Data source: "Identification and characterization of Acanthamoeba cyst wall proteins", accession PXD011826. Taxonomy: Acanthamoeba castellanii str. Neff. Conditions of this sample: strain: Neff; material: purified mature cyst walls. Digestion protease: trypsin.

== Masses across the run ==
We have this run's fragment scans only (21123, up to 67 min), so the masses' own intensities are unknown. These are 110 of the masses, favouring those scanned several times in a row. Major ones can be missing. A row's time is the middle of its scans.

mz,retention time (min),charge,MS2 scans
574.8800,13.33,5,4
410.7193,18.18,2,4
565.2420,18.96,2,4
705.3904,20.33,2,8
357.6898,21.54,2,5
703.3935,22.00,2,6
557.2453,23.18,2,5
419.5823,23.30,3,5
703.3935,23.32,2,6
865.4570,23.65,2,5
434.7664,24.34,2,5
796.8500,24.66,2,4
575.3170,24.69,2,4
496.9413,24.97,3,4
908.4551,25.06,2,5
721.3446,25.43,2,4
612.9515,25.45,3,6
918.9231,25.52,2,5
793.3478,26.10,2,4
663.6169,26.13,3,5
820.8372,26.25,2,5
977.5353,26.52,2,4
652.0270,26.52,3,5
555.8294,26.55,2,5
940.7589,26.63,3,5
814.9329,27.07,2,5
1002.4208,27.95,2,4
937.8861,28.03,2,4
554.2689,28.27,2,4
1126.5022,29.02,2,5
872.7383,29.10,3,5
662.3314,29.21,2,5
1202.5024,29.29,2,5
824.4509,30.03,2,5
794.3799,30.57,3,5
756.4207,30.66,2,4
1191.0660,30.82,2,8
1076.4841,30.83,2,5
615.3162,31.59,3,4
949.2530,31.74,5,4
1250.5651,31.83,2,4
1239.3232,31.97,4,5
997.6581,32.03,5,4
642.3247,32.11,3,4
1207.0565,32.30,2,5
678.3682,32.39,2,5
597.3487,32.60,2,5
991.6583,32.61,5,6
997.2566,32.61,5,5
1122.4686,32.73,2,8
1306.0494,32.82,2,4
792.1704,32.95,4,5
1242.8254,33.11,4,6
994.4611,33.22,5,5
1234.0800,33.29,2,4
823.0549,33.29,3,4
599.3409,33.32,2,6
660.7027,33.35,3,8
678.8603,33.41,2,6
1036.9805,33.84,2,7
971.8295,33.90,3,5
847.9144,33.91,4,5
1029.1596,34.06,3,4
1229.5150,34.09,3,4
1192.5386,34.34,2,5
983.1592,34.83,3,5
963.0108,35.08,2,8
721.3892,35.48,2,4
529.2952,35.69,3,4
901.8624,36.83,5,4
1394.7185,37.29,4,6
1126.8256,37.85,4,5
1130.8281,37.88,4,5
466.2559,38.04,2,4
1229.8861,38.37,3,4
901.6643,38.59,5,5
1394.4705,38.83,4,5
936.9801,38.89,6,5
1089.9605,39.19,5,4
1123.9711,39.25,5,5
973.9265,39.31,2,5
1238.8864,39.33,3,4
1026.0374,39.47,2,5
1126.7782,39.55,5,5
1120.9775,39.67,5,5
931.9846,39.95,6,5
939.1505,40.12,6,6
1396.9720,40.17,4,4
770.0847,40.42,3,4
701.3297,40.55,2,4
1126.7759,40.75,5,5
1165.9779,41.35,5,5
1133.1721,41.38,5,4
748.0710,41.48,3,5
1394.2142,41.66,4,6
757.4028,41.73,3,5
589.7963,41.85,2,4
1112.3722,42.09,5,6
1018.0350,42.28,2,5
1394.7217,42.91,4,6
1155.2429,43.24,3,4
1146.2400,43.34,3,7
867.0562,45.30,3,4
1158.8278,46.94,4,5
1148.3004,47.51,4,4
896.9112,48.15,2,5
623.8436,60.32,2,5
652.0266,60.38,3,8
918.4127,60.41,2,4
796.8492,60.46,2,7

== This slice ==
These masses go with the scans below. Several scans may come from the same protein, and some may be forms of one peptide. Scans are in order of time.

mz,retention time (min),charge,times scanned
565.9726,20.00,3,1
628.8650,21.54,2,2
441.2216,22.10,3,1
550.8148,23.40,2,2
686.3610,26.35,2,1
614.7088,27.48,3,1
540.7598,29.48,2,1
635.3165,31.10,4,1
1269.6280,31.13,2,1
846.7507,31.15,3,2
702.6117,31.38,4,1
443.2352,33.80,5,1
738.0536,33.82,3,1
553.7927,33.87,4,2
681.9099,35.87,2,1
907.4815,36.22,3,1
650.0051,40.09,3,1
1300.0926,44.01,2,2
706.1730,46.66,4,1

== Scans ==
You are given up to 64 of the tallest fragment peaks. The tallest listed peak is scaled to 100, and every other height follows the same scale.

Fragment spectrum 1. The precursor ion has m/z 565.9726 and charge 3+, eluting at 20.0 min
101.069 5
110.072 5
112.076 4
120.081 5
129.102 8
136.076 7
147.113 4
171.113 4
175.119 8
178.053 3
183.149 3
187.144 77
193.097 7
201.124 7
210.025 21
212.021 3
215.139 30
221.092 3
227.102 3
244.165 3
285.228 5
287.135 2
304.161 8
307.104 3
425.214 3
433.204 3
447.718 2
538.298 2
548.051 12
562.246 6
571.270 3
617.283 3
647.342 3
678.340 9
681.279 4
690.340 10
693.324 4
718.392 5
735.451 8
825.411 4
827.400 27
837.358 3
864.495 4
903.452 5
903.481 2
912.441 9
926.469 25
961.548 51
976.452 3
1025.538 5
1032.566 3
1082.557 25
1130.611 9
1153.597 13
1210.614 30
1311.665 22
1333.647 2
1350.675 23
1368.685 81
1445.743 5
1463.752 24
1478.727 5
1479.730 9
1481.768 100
Candidate peptides:
#1 TLLGTGAGVVHKEEER: firm
Protein: Stretchresponsive fibronectin protein type 3, putative (ACA1_332490, L8GKU5)
Peak labels: 175.119 -> y1 | 304.161 -> y2 | 433.204 -> y3 | 562.246 -> y4 | 690.340 -> y5 | 827.400 -> y6 | 926.469 -> y7 | 1025.538 -> y8 | 1082.557 -> y9 | 1153.597 -> y10 | 1210.614 -> y11 | 1311.665 -> y12 | 1368.685 -> y13 | 1481.768 -> y14 | 215.139 -> b2 | 287.135 -> y2-NH3 | 1350.675 -> y13-H2O | 1463.752 -> y14-H2O | 187.144 -> a2 | 171.113 -> internal-LG | 110.072 -> immonium H

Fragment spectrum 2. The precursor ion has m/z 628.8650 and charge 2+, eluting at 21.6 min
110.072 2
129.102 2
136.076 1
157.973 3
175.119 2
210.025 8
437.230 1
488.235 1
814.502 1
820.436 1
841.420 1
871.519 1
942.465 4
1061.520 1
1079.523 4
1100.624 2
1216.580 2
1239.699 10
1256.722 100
Candidate peptides:
#1 RFVNVVVGPGGR: good
Protein: 40S ribosomal protein S30 (ACA1_364420, L8GLG4)
Peak labels: 175.119 -> y1 | 1100.624 -> y11 | 814.502 -> b7 | 871.519 -> b8 | 1256.722 -> precursor

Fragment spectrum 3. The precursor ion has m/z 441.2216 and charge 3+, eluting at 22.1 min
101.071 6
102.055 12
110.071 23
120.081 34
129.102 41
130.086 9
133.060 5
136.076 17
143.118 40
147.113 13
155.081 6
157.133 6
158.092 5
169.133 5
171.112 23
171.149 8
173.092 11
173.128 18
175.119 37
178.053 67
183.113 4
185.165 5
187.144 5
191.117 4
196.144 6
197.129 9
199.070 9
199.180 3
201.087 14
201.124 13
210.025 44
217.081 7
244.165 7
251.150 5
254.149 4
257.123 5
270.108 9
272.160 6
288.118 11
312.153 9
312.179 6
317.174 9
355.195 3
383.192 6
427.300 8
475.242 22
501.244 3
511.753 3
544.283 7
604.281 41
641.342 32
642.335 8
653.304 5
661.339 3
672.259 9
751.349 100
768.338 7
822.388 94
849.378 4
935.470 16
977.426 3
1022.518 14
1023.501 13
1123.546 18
Candidate peptides:
#1 VAESLAFEYHR: firm
Protein: UDP-glucuronate decarboxylase (ACA1_070030, L8HDV9)
Peak labels: 175.119 -> y1 | 312.179 -> y2 | 475.242 -> y3 | 604.281 -> y4 | 751.349 -> y5 | 822.388 -> y6 | 935.470 -> y7 | 511.753 -> y8 2+ | 171.112 -> b2 | 158.092 -> y1-NH3 | 143.118 -> a2 | 272.160 -> a3 | 173.092 -> internal-AE-CO | 173.128 -> internal-SL-CO | 183.113 -> internal-SL-H2O | 199.070 -> internal-ES-H2O | 201.087 -> internal-AE | 201.124 -> internal-SL | 217.081 -> internal-ES | 270.108 -> internal-AES-H2O | 288.118 -> internal-AES | 102.055 -> immonium E | 110.071 -> immonium H | 120.081 -> immonium F | 136.076 -> immonium Y

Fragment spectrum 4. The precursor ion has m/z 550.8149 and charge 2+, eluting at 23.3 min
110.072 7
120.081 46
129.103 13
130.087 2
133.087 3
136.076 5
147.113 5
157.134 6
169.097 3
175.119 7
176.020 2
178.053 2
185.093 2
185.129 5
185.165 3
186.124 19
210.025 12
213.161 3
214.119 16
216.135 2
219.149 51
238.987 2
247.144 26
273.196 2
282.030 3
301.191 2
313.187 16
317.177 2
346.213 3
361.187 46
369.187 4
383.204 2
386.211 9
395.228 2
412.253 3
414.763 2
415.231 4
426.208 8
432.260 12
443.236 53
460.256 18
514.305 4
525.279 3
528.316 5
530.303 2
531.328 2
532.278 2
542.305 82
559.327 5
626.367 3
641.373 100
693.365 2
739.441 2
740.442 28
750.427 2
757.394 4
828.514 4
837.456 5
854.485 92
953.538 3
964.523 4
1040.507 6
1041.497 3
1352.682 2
Candidate peptides:
#1 FVNVVVGPGGR: firm
Protein: 40S ribosomal protein S30 (ACA1_364420, L8GLG4)
Peak labels: 175.119 -> y1 | 386.211 -> y4 | 443.236 -> y5 | 542.305 -> y6 | 641.373 -> y7 | 740.442 -> y8 | 854.485 -> y9 | 247.144 -> b2 | 361.187 -> b3 | 460.256 -> b4 | 559.327 -> b5 | 369.187 -> y4-NH3 | 426.208 -> y5-NH3 | 525.279 -> y6-NH3 | 837.456 -> y9-NH3 | 219.149 -> a2 | 432.260 -> a4 | 531.328 -> a5 | 186.124 -> internal-VN-CO | 214.119 -> internal-VN | 313.187 -> internal-VNV | 412.253 -> internal-VNVV | 120.081 -> immonium F

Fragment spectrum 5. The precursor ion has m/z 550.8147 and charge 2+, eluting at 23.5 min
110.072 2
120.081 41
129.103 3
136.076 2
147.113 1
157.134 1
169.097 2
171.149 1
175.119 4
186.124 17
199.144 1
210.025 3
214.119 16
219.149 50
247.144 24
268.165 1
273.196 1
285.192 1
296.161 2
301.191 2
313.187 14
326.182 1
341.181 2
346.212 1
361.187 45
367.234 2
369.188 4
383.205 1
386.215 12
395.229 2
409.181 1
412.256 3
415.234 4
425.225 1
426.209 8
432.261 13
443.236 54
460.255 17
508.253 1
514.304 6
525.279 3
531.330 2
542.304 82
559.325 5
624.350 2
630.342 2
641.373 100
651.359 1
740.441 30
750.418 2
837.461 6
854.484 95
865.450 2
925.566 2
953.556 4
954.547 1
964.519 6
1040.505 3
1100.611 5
Same precursor as scan 4 and at about the same time. Shared peaks include that scan's b5, y1, y4, y5, y6, y7, y8 and y9.
Candidate peptides:
#1 FVNVVVGPGGR: firm
Protein: 40S ribosomal protein S30 (ACA1_364420, L8GLG4)
Peak labels: 175.119 -> y1 | 386.215 -> y4 | 443.236 -> y5 | 542.304 -> y6 | 641.373 -> y7 | 740.441 -> y8 | 854.484 -> y9 | 953.556 -> y10 | 247.144 -> b2 | 361.187 -> b3 | 460.255 -> b4 | 559.325 -> b5 | 369.188 -> y4-NH3 | 426.209 -> y5-NH3 | 525.279 -> y6-NH3 | 624.350 -> y7-NH3 | 837.461 -> y9-NH3 | 219.149 -> a2 | 432.261 -> a4 | 531.330 -> a5 | 171.149 -> internal-VV-CO | 186.124 -> internal-VN-CO | 199.144 -> internal-VV | 214.119 -> internal-VN | 313.187 -> internal-VNV | 412.256 -> internal-VNVV | 120.081 -> immonium F

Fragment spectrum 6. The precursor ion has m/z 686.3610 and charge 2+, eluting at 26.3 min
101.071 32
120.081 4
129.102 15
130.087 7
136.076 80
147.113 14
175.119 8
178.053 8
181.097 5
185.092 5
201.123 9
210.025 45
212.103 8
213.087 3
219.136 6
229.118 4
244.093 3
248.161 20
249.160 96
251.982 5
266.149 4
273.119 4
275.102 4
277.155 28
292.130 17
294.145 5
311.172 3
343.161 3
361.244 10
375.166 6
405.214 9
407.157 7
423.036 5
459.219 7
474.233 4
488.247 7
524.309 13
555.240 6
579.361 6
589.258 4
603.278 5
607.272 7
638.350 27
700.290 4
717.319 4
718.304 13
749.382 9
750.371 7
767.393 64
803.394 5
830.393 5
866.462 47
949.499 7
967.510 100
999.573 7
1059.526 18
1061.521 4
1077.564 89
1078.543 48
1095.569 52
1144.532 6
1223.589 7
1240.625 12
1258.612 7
Candidate peptides:
#1 LYQTVENYITK: firm
Protein: CBS domain containing protein (ACA1_382260, L8GVX6)
Peak labels: 147.113 -> y1 | 248.161 -> y2 | 361.244 -> y3 | 524.309 -> y4 | 638.350 -> y5 | 767.393 -> y6 | 866.462 -> y7 | 967.510 -> y8 | 1095.569 -> y9 | 277.155 -> b2 | 405.214 -> b3 | 129.102 -> y1-H2O | 130.087 -> y1-NH3 | 749.382 -> y6-H2O | 750.371 -> y6-NH3 | 949.499 -> y8-H2O | 1077.564 -> y9-H2O | 1078.543 -> y9-NH3 | 1240.625 -> y10-H2O | 488.247 -> b4-H2O | 249.160 -> a2 | 201.123 -> internal-TV | 229.118 -> internal-VE | 244.093 -> internal-EN | 292.130 -> internal-YQ | 343.161 -> internal-VEN | 407.157 -> internal-ENY | 101.071 -> immonium Q | 136.076 -> immonium Y

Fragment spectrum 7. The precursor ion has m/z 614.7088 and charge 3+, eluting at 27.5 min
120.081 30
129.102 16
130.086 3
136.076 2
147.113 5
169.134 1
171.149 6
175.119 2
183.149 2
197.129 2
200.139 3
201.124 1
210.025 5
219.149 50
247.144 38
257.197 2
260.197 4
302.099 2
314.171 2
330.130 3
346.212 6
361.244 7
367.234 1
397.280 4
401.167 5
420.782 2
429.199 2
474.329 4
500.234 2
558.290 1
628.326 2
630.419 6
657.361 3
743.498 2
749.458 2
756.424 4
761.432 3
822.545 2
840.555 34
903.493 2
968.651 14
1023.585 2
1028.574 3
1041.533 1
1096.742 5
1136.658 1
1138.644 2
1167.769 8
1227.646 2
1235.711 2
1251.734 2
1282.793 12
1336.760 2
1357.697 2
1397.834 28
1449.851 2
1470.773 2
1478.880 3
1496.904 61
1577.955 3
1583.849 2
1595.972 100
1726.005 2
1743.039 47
Candidate peptides:
#1 VFVVDDAKKPIGVITLK: firm
Protein: CBS domain containing protein (ACA1_382260, L8GVX6)
Peak labels: 147.113 -> y1 | 260.197 -> y2 | 361.244 -> y3 | 474.329 -> y4 | 630.419 -> y6 | 743.498 -> y7 | 840.555 -> y8 | 420.782 -> y8 2+ | 968.651 -> y9 | 1096.742 -> y10 | 1397.834 -> y13 | 1496.904 -> y14 | 1595.972 -> y15 | 1743.039 -> y16 | 247.144 -> b2 | 346.212 -> b3 | 129.102 -> y1-H2O | 130.086 -> y1-NH3 | 822.545 -> y8-H2O | 1478.880 -> y14-H2O | 1577.955 -> y15-H2O | 1726.005 -> y16-NH3 | 219.149 -> a2 | 200.139 -> internal-AK | 257.197 -> internal-KK | 302.099 -> internal-DDA | 314.171 -> internal-VVD | 330.130 -> internal-VDD | 367.234 -> internal-PIGV | 401.167 -> internal-VDDA | 429.199 -> internal-VVDD | 120.081 -> immonium F

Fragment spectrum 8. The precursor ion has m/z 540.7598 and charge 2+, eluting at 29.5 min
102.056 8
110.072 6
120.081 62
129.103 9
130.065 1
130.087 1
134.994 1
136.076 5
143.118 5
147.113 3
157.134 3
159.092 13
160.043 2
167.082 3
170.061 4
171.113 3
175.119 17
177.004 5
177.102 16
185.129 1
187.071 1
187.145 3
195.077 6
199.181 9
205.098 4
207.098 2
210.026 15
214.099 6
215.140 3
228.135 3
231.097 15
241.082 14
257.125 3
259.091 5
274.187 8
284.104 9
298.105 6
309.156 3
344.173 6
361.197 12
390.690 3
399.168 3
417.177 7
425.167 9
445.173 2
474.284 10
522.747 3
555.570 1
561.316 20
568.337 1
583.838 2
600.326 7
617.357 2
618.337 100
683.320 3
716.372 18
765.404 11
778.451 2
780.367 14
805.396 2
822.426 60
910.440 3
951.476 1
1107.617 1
Candidate peptides: no reliable match

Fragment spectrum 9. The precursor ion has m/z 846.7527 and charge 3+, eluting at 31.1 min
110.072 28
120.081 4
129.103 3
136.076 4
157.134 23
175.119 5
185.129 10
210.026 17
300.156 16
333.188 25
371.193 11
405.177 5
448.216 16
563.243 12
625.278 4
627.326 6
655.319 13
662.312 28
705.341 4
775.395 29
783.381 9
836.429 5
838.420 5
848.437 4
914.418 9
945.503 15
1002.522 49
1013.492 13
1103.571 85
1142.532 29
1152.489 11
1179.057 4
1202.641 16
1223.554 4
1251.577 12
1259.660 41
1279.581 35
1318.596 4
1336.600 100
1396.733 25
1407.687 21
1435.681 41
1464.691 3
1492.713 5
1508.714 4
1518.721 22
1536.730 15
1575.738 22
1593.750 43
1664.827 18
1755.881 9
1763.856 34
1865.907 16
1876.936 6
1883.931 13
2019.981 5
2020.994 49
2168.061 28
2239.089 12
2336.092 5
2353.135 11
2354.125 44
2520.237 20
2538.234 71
Candidate peptides:
#1 AIDAFHQMVEHGVTGVAIVDDTGR: firm
Protein: CBS domain containing protein (ACA1_382260, L8GVX6)
Peak labels: 175.119 -> y1 | 333.188 -> y3 | 448.216 -> y4 | 563.243 -> y5 | 662.312 -> y6 | 775.395 -> y7 | 945.503 -> y9 | 1002.522 -> y10 | 1103.571 -> y11 | 1202.641 -> y12 | 1259.660 -> y13 | 1396.733 -> y14 | 1755.881 -> y17 | 1883.931 -> y18 | 2020.994 -> y19 | 2168.061 -> y20 | 2239.089 -> y21 | 2354.125 -> y22 | 185.129 -> b2 | 300.156 -> b3 | 371.193 -> b4 | 655.319 -> b6 | 783.381 -> b7 | 914.418 -> b8 | 1013.492 -> b9 | 1142.532 -> b10 | 1279.581 -> b11 | 1336.600 -> b12 | 1435.681 -> b13 | 1536.730 -> b14 | 1593.750 -> b15 | 1763.856 -> b17 | 1876.936 -> b18 | 1865.907 -> y18-H2O | 1318.596 -> b12-H2O | 1518.721 -> b14-H2O | 1575.738 -> b15-H2O | 157.134 -> a2 | 627.326 -> a6 | 1407.687 -> a13 | 2538.234 -> precursor | 110.072 -> immonium H | 120.081 -> immonium F

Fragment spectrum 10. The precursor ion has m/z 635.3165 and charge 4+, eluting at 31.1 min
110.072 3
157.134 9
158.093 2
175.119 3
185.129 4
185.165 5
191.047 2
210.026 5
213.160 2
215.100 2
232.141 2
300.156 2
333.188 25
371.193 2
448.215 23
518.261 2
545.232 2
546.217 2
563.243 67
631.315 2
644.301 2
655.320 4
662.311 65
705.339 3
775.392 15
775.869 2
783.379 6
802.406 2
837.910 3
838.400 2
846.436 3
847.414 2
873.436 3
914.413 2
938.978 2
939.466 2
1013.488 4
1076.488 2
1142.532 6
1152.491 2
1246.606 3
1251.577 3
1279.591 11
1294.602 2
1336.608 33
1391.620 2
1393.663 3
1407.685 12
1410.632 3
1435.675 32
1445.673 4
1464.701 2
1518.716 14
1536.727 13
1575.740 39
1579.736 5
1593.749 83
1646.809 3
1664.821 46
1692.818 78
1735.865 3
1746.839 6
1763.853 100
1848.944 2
Same neutral mass as scan 9, at another charge and at about the same time. The peaks in common include scan 9's b15, b17, y1, y3, y4, y5, y6 and y7.
Candidate peptides:
#1 AIDAFHQMVEHGVTGVAIVDDTGR: firm
Protein: CBS domain containing protein (ACA1_382260, L8GVX6)
Peak labels: 175.119 -> y1 | 232.141 -> y2 | 333.188 -> y3 | 448.215 -> y4 | 563.243 -> y5 | 662.311 -> y6 | 775.392 -> y7 | 846.436 -> y8 | 185.129 -> b2 | 300.156 -> b3 | 371.193 -> b4 | 518.261 -> b5 | 655.320 -> b6 | 783.379 -> b7 | 914.413 -> b8 | 1013.488 -> b9 | 1142.532 -> b10 | 1279.591 -> b11 | 1336.608 -> b12 | 1435.675 -> b13 | 1536.727 -> b14 | 1593.749 -> b15 | 1692.818 -> b16 | 1763.853 -> b17 | 938.978 -> b18 2+ | 158.093 -> y1-NH3 | 545.232 -> y5-H2O | 546.217 -> y5-NH3 | 644.301 -> y6-H2O | 1518.716 -> b14-H2O | 1575.740 -> b15-H2O | 837.910 -> b16-H2O 2+ | 838.400 -> b16-NH3 2+ | 1746.839 -> b17-NH3 | 157.134 -> a2 | 1407.685 -> a13 | 1664.821 -> a16 | 1735.865 -> a17 | 185.165 -> internal-IV-CO | 213.160 -> internal-IV | 110.072 -> immonium H

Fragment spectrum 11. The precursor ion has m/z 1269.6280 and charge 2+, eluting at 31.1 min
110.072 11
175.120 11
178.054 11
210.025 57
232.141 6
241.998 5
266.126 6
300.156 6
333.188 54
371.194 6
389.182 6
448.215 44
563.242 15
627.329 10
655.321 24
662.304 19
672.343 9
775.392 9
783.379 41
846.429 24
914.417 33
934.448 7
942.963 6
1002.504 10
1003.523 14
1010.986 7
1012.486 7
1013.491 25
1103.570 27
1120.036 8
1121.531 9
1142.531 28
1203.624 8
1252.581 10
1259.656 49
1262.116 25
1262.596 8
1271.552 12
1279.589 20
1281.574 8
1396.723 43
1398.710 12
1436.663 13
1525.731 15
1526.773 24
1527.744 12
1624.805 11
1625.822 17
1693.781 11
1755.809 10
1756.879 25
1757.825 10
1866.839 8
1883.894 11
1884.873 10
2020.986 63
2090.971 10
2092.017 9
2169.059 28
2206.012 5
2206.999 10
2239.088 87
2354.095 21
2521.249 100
Same neutral mass as scan 10, in a different charge state and at about the same time. The peaks in common include that scan's y1, y2, y3, y4, y5, y6, y7 and y8.
Candidate peptides:
#1 AIDAFHQMVEHGVTGVAIVDDTGR: firm
Protein: CBS domain containing protein (ACA1_382260, L8GVX6)
Peak labels: 175.120 -> y1 | 232.141 -> y2 | 333.188 -> y3 | 448.215 -> y4 | 563.242 -> y5 | 662.304 -> y6 | 775.392 -> y7 | 846.429 -> y8 | 1002.504 -> y10 | 1103.570 -> y11 | 1259.656 -> y13 | 1396.723 -> y14 | 1624.805 -> y16 | 2020.986 -> y19 | 1010.986 -> y19 2+ | 2239.088 -> y21 | 1120.036 -> y21 2+ | 2354.095 -> y22 | 300.156 -> b3 | 371.194 -> b4 | 655.321 -> b6 | 783.379 -> b7 | 914.417 -> b8 | 1013.491 -> b9 | 1142.531 -> b10 | 1279.589 -> b11 | 627.329 -> a6 | 266.126 -> internal-HQ | 110.072 -> immonium H | 1625.822 -> y16 isotope

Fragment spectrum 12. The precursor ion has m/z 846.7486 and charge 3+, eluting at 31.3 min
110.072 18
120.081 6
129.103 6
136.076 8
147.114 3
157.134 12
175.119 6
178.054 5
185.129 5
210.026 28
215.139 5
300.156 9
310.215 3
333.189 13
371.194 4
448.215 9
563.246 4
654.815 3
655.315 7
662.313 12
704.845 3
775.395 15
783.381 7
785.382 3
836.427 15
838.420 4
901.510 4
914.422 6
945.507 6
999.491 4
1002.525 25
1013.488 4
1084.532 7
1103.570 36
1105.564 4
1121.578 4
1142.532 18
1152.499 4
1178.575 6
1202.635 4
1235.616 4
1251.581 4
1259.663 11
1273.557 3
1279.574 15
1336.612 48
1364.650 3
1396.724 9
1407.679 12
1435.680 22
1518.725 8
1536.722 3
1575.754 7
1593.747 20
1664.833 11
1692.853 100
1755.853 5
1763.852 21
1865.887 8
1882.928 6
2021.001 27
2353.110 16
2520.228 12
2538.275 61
Same precursor as scan 9 and at about the same time. The peaks in common include scan 9's y9, y10, y11, y12, y13, y14, y17 and y19.
Candidate peptides:
#1 AIDAFHQMVEHGVTGVAIVDDTGR: firm
Protein: CBS domain containing protein (ACA1_382260, L8GVX6)
Peak labels: 175.119 -> y1 | 333.189 -> y3 | 448.215 -> y4 | 563.246 -> y5 | 662.313 -> y6 | 775.395 -> y7 | 945.507 -> y9 | 1002.525 -> y10 | 1103.570 -> y11 | 1202.635 -> y12 | 1259.663 -> y13 | 1396.724 -> y14 | 1755.853 -> y17 | 2021.001 -> y19 | 1084.532 -> y20 2+ | 785.382 -> y22 3+ | 185.129 -> b2 | 300.156 -> b3 | 371.194 -> b4 | 655.315 -> b6 | 783.381 -> b7 | 914.422 -> b8 | 1013.488 -> b9 | 1142.532 -> b10 | 1336.612 -> b12 | 1435.680 -> b13 | 1536.722 -> b14 | 1593.747 -> b15 | 1763.852 -> b17 | 1518.725 -> b14-H2O | 1575.754 -> b15-H2O | 157.134 -> a2 | 1407.679 -> a13 | 110.072 -> immonium H | 120.081 -> immonium F

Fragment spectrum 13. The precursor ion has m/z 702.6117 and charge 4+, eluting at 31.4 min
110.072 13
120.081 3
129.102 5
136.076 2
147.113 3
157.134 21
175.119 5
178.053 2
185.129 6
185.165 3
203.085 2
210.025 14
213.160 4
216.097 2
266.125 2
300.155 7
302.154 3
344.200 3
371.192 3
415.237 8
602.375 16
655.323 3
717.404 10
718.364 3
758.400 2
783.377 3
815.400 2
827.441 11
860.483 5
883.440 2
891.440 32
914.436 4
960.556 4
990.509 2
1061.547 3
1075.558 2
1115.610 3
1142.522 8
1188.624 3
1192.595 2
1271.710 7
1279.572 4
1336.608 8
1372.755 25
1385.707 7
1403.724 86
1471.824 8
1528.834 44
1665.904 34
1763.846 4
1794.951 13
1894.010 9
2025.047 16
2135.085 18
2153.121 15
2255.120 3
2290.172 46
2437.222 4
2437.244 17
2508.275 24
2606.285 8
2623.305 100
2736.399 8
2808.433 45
Compared with scan 11, this peptide measures about 269.18 Da heavier. The peaks in common include scan 11's b3, b4, b6, b7, b10, b11 and y1. Moved by the same mass: that scan's y3 to 602.375 (y5 here), y4 to 717.404 (y6 here), y8 to 1115.610 (y10 here), y11 to 1372.755 (y13 here), y13 to 1528.834 (y15 here).
Candidate peptides:
#1 AIDAFHQMVEHGVTGVAIVDDTGRLR: firm
Protein: CBS domain containing protein (ACA1_382260, L8GVX6)
Peak labels: 175.119 -> y1 | 602.375 -> y5 | 717.404 -> y6 | 1115.610 -> y10 | 1271.710 -> y12 | 1372.755 -> y13 | 1471.824 -> y14 | 1528.834 -> y15 | 1665.904 -> y16 | 1794.951 -> y17 | 1894.010 -> y18 | 2025.047 -> y19 | 2153.121 -> y20 | 2290.172 -> y21 | 2437.244 -> y22 | 2508.275 -> y23 | 2623.305 -> y24 | 2736.399 -> y25 | 185.129 -> b2 | 300.155 -> b3 | 371.192 -> b4 | 655.323 -> b6 | 783.377 -> b7 | 1142.522 -> b10 | 1279.572 -> b11 | 1336.608 -> b12 | 1763.846 -> b17 | 815.400 -> y7-NH3 | 2135.085 -> y20-H2O | 2606.285 -> y24-NH3 | 157.134 -> a2 | 185.165 -> internal-IV-CO | 213.160 -> internal-IV | 266.125 -> internal-HQ | 110.072 -> immonium H | 120.081 -> immonium F

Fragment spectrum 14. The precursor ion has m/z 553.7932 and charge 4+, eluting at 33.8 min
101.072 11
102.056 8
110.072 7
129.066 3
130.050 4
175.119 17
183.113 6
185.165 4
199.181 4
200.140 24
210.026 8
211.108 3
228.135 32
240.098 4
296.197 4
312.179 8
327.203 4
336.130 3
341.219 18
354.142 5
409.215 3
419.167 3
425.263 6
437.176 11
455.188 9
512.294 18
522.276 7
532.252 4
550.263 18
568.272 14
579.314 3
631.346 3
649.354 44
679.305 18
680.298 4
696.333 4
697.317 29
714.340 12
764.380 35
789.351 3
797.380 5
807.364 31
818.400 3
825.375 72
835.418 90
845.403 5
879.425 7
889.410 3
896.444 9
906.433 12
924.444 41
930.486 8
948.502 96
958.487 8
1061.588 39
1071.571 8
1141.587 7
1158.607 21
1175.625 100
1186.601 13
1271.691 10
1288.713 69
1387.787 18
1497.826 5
Candidate peptides:
#1 ESHTLEQVINLLADHSIHR: firm
Protein: CBS domain containing protein (ACA1_382260, L8GVX6)
Peak labels: 175.119 -> y1 | 312.179 -> y2 | 425.263 -> y3 | 512.294 -> y4 | 649.354 -> y5 | 764.380 -> y6 | 835.418 -> y7 | 948.502 -> y8 | 1061.588 -> y9 | 1175.625 -> y10 | 1288.713 -> y11 | 1387.787 -> y12 | 354.142 -> b3 | 455.188 -> b4 | 568.272 -> b5 | 697.317 -> b6 | 825.375 -> b7 | 924.444 -> b8 | 631.346 -> y5-H2O | 930.486 -> y8-H2O | 1158.607 -> y10-NH3 | 579.314 -> y10-H2O 2+ | 1271.691 -> y11-NH3 | 1497.826 -> y13-H2O | 336.130 -> b3-H2O | 437.176 -> b4-H2O | 550.263 -> b5-H2O | 679.305 -> b6-H2O | 807.364 -> b7-H2O | 906.433 -> b8-H2O | 102.056 -> a1 | 797.380 -> a7 | 896.444 -> a8 | 200.140 -> internal-QV-CO | 228.135 -> internal-QV | 327.203 -> internal-VIN | 341.219 -> internal-QVI | 101.072 -> immonium Q | 110.072 -> immonium H

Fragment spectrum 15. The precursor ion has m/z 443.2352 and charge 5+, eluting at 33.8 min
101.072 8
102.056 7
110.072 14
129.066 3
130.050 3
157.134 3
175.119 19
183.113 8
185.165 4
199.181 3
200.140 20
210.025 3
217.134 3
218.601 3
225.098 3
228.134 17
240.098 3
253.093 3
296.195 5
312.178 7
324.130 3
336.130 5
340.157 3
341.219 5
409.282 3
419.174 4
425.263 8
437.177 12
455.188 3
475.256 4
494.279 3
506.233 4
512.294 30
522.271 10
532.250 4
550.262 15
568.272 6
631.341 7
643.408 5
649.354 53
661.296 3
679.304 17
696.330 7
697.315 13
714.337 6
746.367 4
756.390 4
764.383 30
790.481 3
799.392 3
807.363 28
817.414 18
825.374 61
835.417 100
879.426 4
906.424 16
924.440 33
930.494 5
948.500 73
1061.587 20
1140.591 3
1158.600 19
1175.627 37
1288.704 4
The same neutral mass as scan 14, in a different charge state and at about the same time. Shared peaks include scan 14's y4, y5, y6, y7, y8, y9, y10 and y11.
Candidate peptides:
#1 ESHTLEQVINLLADHSIHR: firm
Protein: CBS domain containing protein (ACA1_382260, L8GVX6)
Peak labels: 175.119 -> y1 | 312.178 -> y2 | 425.263 -> y3 | 512.294 -> y4 | 649.354 -> y5 | 764.383 -> y6 | 835.417 -> y7 | 948.500 -> y8 | 1061.587 -> y9 | 1175.627 -> y10 | 1288.704 -> y11 | 455.188 -> b4 | 568.272 -> b5 | 697.315 -> b6 | 825.374 -> b7 | 924.440 -> b8 | 494.279 -> y4-H2O | 631.341 -> y5-H2O | 746.367 -> y6-H2O | 817.414 -> y7-H2O | 930.494 -> y8-H2O | 1158.600 -> y10-NH3 | 336.130 -> b3-H2O | 437.177 -> b4-H2O | 550.262 -> b5-H2O | 679.304 -> b6-H2O | 340.157 -> b6-H2O 2+ | 807.363 -> b7-H2O | 906.424 -> b8-H2O | 102.056 -> a1 | 200.140 -> internal-QV-CO | 225.098 -> internal-SH | 228.134 -> internal-QV | 253.093 -> internal-DH | 324.130 -> internal-ADH | 341.219 -> internal-QVI | 101.072 -> immonium Q | 110.072 -> immonium H

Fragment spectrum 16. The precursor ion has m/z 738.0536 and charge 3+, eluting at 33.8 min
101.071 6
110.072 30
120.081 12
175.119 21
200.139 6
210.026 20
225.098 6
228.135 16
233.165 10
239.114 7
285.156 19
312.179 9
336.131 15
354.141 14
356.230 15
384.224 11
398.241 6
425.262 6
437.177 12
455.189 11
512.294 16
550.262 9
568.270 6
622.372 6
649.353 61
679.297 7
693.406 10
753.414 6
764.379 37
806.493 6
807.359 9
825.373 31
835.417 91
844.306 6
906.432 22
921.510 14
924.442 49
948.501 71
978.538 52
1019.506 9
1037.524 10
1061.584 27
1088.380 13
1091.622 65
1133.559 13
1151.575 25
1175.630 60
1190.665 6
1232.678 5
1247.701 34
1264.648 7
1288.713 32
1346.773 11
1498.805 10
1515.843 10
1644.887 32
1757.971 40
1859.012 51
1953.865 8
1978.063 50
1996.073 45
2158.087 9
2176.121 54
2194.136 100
The same neutral mass as scan 15, at another charge and at about the same time. Recurring here: scan 15's y4, y5, y6, y7, y8, y9, y10 and y11.
Candidate peptides:
#1 ESHTLEQVINLLADHSIHR: firm
Protein: CBS domain containing protein (ACA1_382260, L8GVX6)
Peak labels: 175.119 -> y1 | 312.179 -> y2 | 425.262 -> y3 | 512.294 -> y4 | 649.353 -> y5 | 764.379 -> y6 | 835.417 -> y7 | 948.501 -> y8 | 1061.584 -> y9 | 1175.630 -> y10 | 1288.713 -> y11 | 1515.843 -> y13 | 1644.887 -> y14 | 1757.971 -> y15 | 1859.012 -> y16 | 1996.073 -> y17 | 354.141 -> b3 | 455.189 -> b4 | 568.270 -> b5 | 825.373 -> b7 | 924.442 -> b8 | 1037.524 -> b9 | 1151.575 -> b10 | 1264.648 -> b11 | 1498.805 -> y13-NH3 | 1978.063 -> y17-H2O | 336.131 -> b3-H2O | 437.177 -> b4-H2O | 550.262 -> b5-H2O | 807.359 -> b7-H2O | 906.432 -> b8-H2O | 1133.559 -> b10-H2O | 200.139 -> internal-QV-CO | 225.098 -> internal-SH | 228.135 -> internal-QV | 239.114 -> internal-HT | 101.071 -> immonium Q | 110.072 -> immonium H

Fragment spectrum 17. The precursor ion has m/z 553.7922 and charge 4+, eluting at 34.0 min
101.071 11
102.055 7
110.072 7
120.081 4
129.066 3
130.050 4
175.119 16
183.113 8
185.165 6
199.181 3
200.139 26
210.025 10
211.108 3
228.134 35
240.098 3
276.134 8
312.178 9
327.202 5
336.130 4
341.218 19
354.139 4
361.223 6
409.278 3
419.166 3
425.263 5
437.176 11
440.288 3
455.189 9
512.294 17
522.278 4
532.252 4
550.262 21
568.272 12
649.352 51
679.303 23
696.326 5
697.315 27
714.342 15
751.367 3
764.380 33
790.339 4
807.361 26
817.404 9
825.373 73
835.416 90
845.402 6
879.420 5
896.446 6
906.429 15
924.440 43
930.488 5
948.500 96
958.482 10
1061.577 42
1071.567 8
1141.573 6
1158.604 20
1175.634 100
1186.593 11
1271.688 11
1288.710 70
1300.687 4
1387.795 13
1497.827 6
The same neutral mass as scan 15, at another charge and at about the same time. Shared peaks include that scan's y4, y5, y6, y7, y8, y9, y10 and y11.
Candidate peptides:
#1 ESHTLEQVINLLADHSIHR: firm
Protein: CBS domain containing protein (ACA1_382260, L8GVX6)
Peak labels: 175.119 -> y1 | 312.178 -> y2 | 425.263 -> y3 | 512.294 -> y4 | 649.352 -> y5 | 764.380 -> y6 | 835.416 -> y7 | 948.500 -> y8 | 1061.577 -> y9 | 1175.634 -> y10 | 1288.710 -> y11 | 354.139 -> b3 | 455.189 -> b4 | 568.272 -> b5 | 697.315 -> b6 | 825.373 -> b7 | 924.440 -> b8 | 817.404 -> y7-H2O | 930.488 -> y8-H2O | 1158.604 -> y10-NH3 | 1271.688 -> y11-NH3 | 1497.827 -> y13-H2O | 336.130 -> b3-H2O | 437.176 -> b4-H2O | 550.262 -> b5-H2O | 679.303 -> b6-H2O | 807.361 -> b7-H2O | 906.429 -> b8-H2O | 102.055 -> a1 | 896.446 -> a8 | 200.139 -> internal-QV-CO | 228.134 -> internal-QV | 327.202 -> internal-VIN | 341.218 -> internal-QVI | 440.288 -> internal-VINL | 101.071 -> immonium Q | 110.072 -> immonium H

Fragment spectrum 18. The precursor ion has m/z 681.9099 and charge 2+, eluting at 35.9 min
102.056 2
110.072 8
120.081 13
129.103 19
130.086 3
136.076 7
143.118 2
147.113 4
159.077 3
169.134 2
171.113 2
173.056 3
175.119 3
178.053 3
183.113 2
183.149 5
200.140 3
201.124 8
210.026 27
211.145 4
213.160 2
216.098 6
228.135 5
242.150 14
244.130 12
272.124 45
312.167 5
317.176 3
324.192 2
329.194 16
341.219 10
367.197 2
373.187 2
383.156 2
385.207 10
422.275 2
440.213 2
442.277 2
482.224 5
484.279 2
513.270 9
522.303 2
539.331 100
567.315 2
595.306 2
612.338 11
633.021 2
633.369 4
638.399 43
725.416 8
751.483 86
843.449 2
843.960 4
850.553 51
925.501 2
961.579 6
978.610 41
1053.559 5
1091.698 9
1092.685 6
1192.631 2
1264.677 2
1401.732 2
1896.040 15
Candidate peptides:
#1 DGVLQVLVPLPGR: fair
Peak labels: 175.119 -> y1 | 329.194 -> y3 | 442.277 -> y4 | 539.331 -> y5 | 638.399 -> y6 | 751.483 -> y7 | 850.553 -> y8 | 978.610 -> y9 | 1091.698 -> y10 | 173.056 -> b2 | 272.124 -> b3 | 385.207 -> b4 | 513.270 -> b5 | 612.338 -> b6 | 725.416 -> b7 | 312.167 -> y3-NH3 | 522.303 -> y5-NH3 | 961.579 -> y9-NH3 | 367.197 -> b4-H2O | 595.306 -> b6-NH3 | 244.130 -> a3 | 183.149 -> internal-PL-CO | 200.140 -> internal-QV-CO | 211.145 -> internal-PL | 213.160 -> internal-VL | 228.135 -> internal-QV | 242.150 -> internal-LQ | 341.219 -> internal-VLQ

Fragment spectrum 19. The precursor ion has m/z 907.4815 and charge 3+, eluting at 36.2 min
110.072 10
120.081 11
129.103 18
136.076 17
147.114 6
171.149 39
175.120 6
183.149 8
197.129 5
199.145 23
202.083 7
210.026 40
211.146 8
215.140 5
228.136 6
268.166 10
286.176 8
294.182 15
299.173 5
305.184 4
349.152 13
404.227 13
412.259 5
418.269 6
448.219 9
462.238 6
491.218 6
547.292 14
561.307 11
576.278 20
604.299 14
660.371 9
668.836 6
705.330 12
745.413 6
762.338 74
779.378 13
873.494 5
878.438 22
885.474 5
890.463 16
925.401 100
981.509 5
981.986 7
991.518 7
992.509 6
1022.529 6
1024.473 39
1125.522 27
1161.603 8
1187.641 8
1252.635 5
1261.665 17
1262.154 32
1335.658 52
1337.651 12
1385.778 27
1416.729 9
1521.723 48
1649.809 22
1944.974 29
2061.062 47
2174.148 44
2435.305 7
Candidate peptides:
#1 VVSNFIVQALKGEPLTVYGEGDQTR: firm
Protein: UDP-glucuronate decarboxylase (ACA1_070030, L8HDV9)
Peak labels: 175.120 -> y1 | 404.227 -> y3 | 576.278 -> y5 | 705.330 -> y6 | 762.338 -> y7 | 925.401 -> y8 | 1024.473 -> y9 | 1125.522 -> y10 | 1335.658 -> y12 | 1521.723 -> y14 | 1649.809 -> y15 | 981.509 -> y18 2+ | 2061.062 -> y19 | 2174.148 -> y20 | 2435.305 -> y22 | 1261.665 -> y23 2+ | 199.145 -> b2 | 286.176 -> b3 | 547.292 -> b5 | 660.371 -> b6 | 1385.778 -> b13 | 1944.974 -> y18-NH3 | 1022.529 -> y19-NH3 2+ | 1252.635 -> y23-H2O 2+ | 268.166 -> b3-H2O | 171.149 -> a2 | 183.149 -> internal-PL-CO | 197.129 -> internal-LT-H2O | 202.083 -> internal-SN | 211.146 -> internal-PL | 215.140 -> internal-LT | 228.136 -> internal-VQ | 299.173 -> internal-VQA | 349.152 -> internal-SNF | 412.259 -> internal-IVQA | 448.219 -> internal-VSNF | 462.238 -> internal-SNFI | 120.081 -> immonium F | 136.076 -> immonium Y

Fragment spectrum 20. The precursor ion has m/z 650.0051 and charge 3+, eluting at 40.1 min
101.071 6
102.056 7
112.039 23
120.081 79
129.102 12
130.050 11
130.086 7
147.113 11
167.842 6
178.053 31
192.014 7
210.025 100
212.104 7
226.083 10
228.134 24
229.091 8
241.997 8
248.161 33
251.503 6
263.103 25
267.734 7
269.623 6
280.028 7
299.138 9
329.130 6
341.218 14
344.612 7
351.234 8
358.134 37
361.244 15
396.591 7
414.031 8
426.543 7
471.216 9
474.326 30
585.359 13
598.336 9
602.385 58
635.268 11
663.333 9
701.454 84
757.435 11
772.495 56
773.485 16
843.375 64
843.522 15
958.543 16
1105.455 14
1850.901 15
Candidate peptides:
#1 (ac)-SNNIDKEFDAAVQLITK: firm
Protein: Peroxisomal D3,D2enoyl-CoA isomerase (ACA1_043200, L8GUP2)
Peak labels: 147.113 -> y1 | 248.161 -> y2 | 361.244 -> y3 | 474.326 -> y4 | 602.385 -> y5 | 701.454 -> y6 | 351.234 -> y6 2+ | 772.495 -> y7 | 843.522 -> y8 | 958.543 -> y9 | 130.050 -> b1 | 358.134 -> b3 | 471.216 -> b4 | 843.375 -> b7 | 129.102 -> y1-H2O | 130.086 -> y1-NH3 | 585.359 -> y5-NH3 | 226.083 -> b2-H2O | 102.056 -> a1 | 228.134 -> internal-NI | 229.091 -> internal-NN | 263.103 -> internal-FD | 341.218 -> internal-VQL | 101.071 -> immonium Q | 120.081 -> immonium F

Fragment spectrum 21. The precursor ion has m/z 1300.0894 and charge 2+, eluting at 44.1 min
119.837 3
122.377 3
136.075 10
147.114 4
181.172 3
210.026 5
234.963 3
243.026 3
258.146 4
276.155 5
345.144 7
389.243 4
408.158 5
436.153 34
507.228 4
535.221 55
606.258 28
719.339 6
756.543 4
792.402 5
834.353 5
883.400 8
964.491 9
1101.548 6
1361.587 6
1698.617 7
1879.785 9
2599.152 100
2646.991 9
Candidate peptides: unknown

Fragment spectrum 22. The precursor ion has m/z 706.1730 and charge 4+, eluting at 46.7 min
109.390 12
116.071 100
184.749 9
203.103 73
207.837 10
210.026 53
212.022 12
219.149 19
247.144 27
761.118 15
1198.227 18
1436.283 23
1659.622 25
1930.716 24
Candidate peptides:
#1 VFVVDDAKKPIGVITLKDVLLEILSP: tentative
Protein: CBS domain containing protein (ACA1_382260, L8GVX6), if the peptide is right
Peak labels: 116.071 -> y1 | 203.103 -> y2 | 247.144 -> b2 | 219.149 -> a2

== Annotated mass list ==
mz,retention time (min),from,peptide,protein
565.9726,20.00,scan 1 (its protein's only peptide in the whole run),TLLGTGAGVVHKEEER,"Stretchresponsive fibronectin protein type 3, putative (L8GKU5) (rests on one peptide)"
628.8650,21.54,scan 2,RFVNVVVGPGGR,40S ribosomal protein S30 (L8GLG4)
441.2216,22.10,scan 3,VAESLAFEYHR,UDP-glucuronate decarboxylase (L8HDV9)
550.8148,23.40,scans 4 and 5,FVNVVVGPGGR,40S ribosomal protein S30 (L8GLG4)
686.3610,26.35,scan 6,LYQTVENYITK,CBS domain containing protein (L8GVX6)
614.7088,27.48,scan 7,VFVVDDAKKPIGVITLK,CBS domain containing protein (L8GVX6)
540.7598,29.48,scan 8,unlabelled,-
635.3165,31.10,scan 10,AIDAFHQMVEHGVTGVAIVDDTGR,CBS domain containing protein (L8GVX6)
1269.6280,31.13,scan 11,AIDAFHQMVEHGVTGVAIVDDTGR,CBS domain containing protein (L8GVX6)
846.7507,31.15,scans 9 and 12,AIDAFHQMVEHGVTGVAIVDDTGR,CBS domain containing protein (L8GVX6)
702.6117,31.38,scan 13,AIDAFHQMVEHGVTGVAIVDDTGRLR,CBS domain containing protein (L8GVX6)
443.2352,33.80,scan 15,ESHTLEQVINLLADHSIHR,CBS domain containing protein (L8GVX6)
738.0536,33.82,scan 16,ESHTLEQVINLLADHSIHR,CBS domain containing protein (L8GVX6)
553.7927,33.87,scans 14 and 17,ESHTLEQVINLLADHSIHR,CBS domain containing protein (L8GVX6)
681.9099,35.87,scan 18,DGVLQVLVPLPGR (uncertain),-
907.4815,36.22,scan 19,VVSNFIVQALKGEPLTVYGEGDQTR,UDP-glucuronate decarboxylase (L8HDV9)
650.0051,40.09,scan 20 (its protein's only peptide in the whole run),(ac)-SNNIDKEFDAAVQLITK,"Peroxisomal D3,D2enoyl-CoA isomerase (L8GUP2) (rests on one peptide)"
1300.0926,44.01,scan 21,unlabelled,-
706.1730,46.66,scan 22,VFVVDDAKKPIGVITLKDVLLEILSP (uncertain),"CBS domain containing protein (L8GVX6), if the peptide is right"

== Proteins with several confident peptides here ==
- Scans 2, 4 and 5: 2 peptides of 40S ribosomal protein S30 (ACA1_364420, L8GLG4). These scans cover residues 44-55 of its 70 residues.
- Scans 3 and 19: 2 peptides of UDP-glucuronate decarboxylase (ACA1_070030, L8HDV9). These scans cover residues 180-190 and 216-240 of its 341 residues.
- Scans 6, 7, 9, 10, 11, 12, 13, 14, 15, 16 and 17: 5 peptides of CBS domain containing protein (ACA1_382260, L8GVX6). These scans cover residues 253-278, 299-309 and 328-363 of its 372 residues. Scan 22 may belong here too.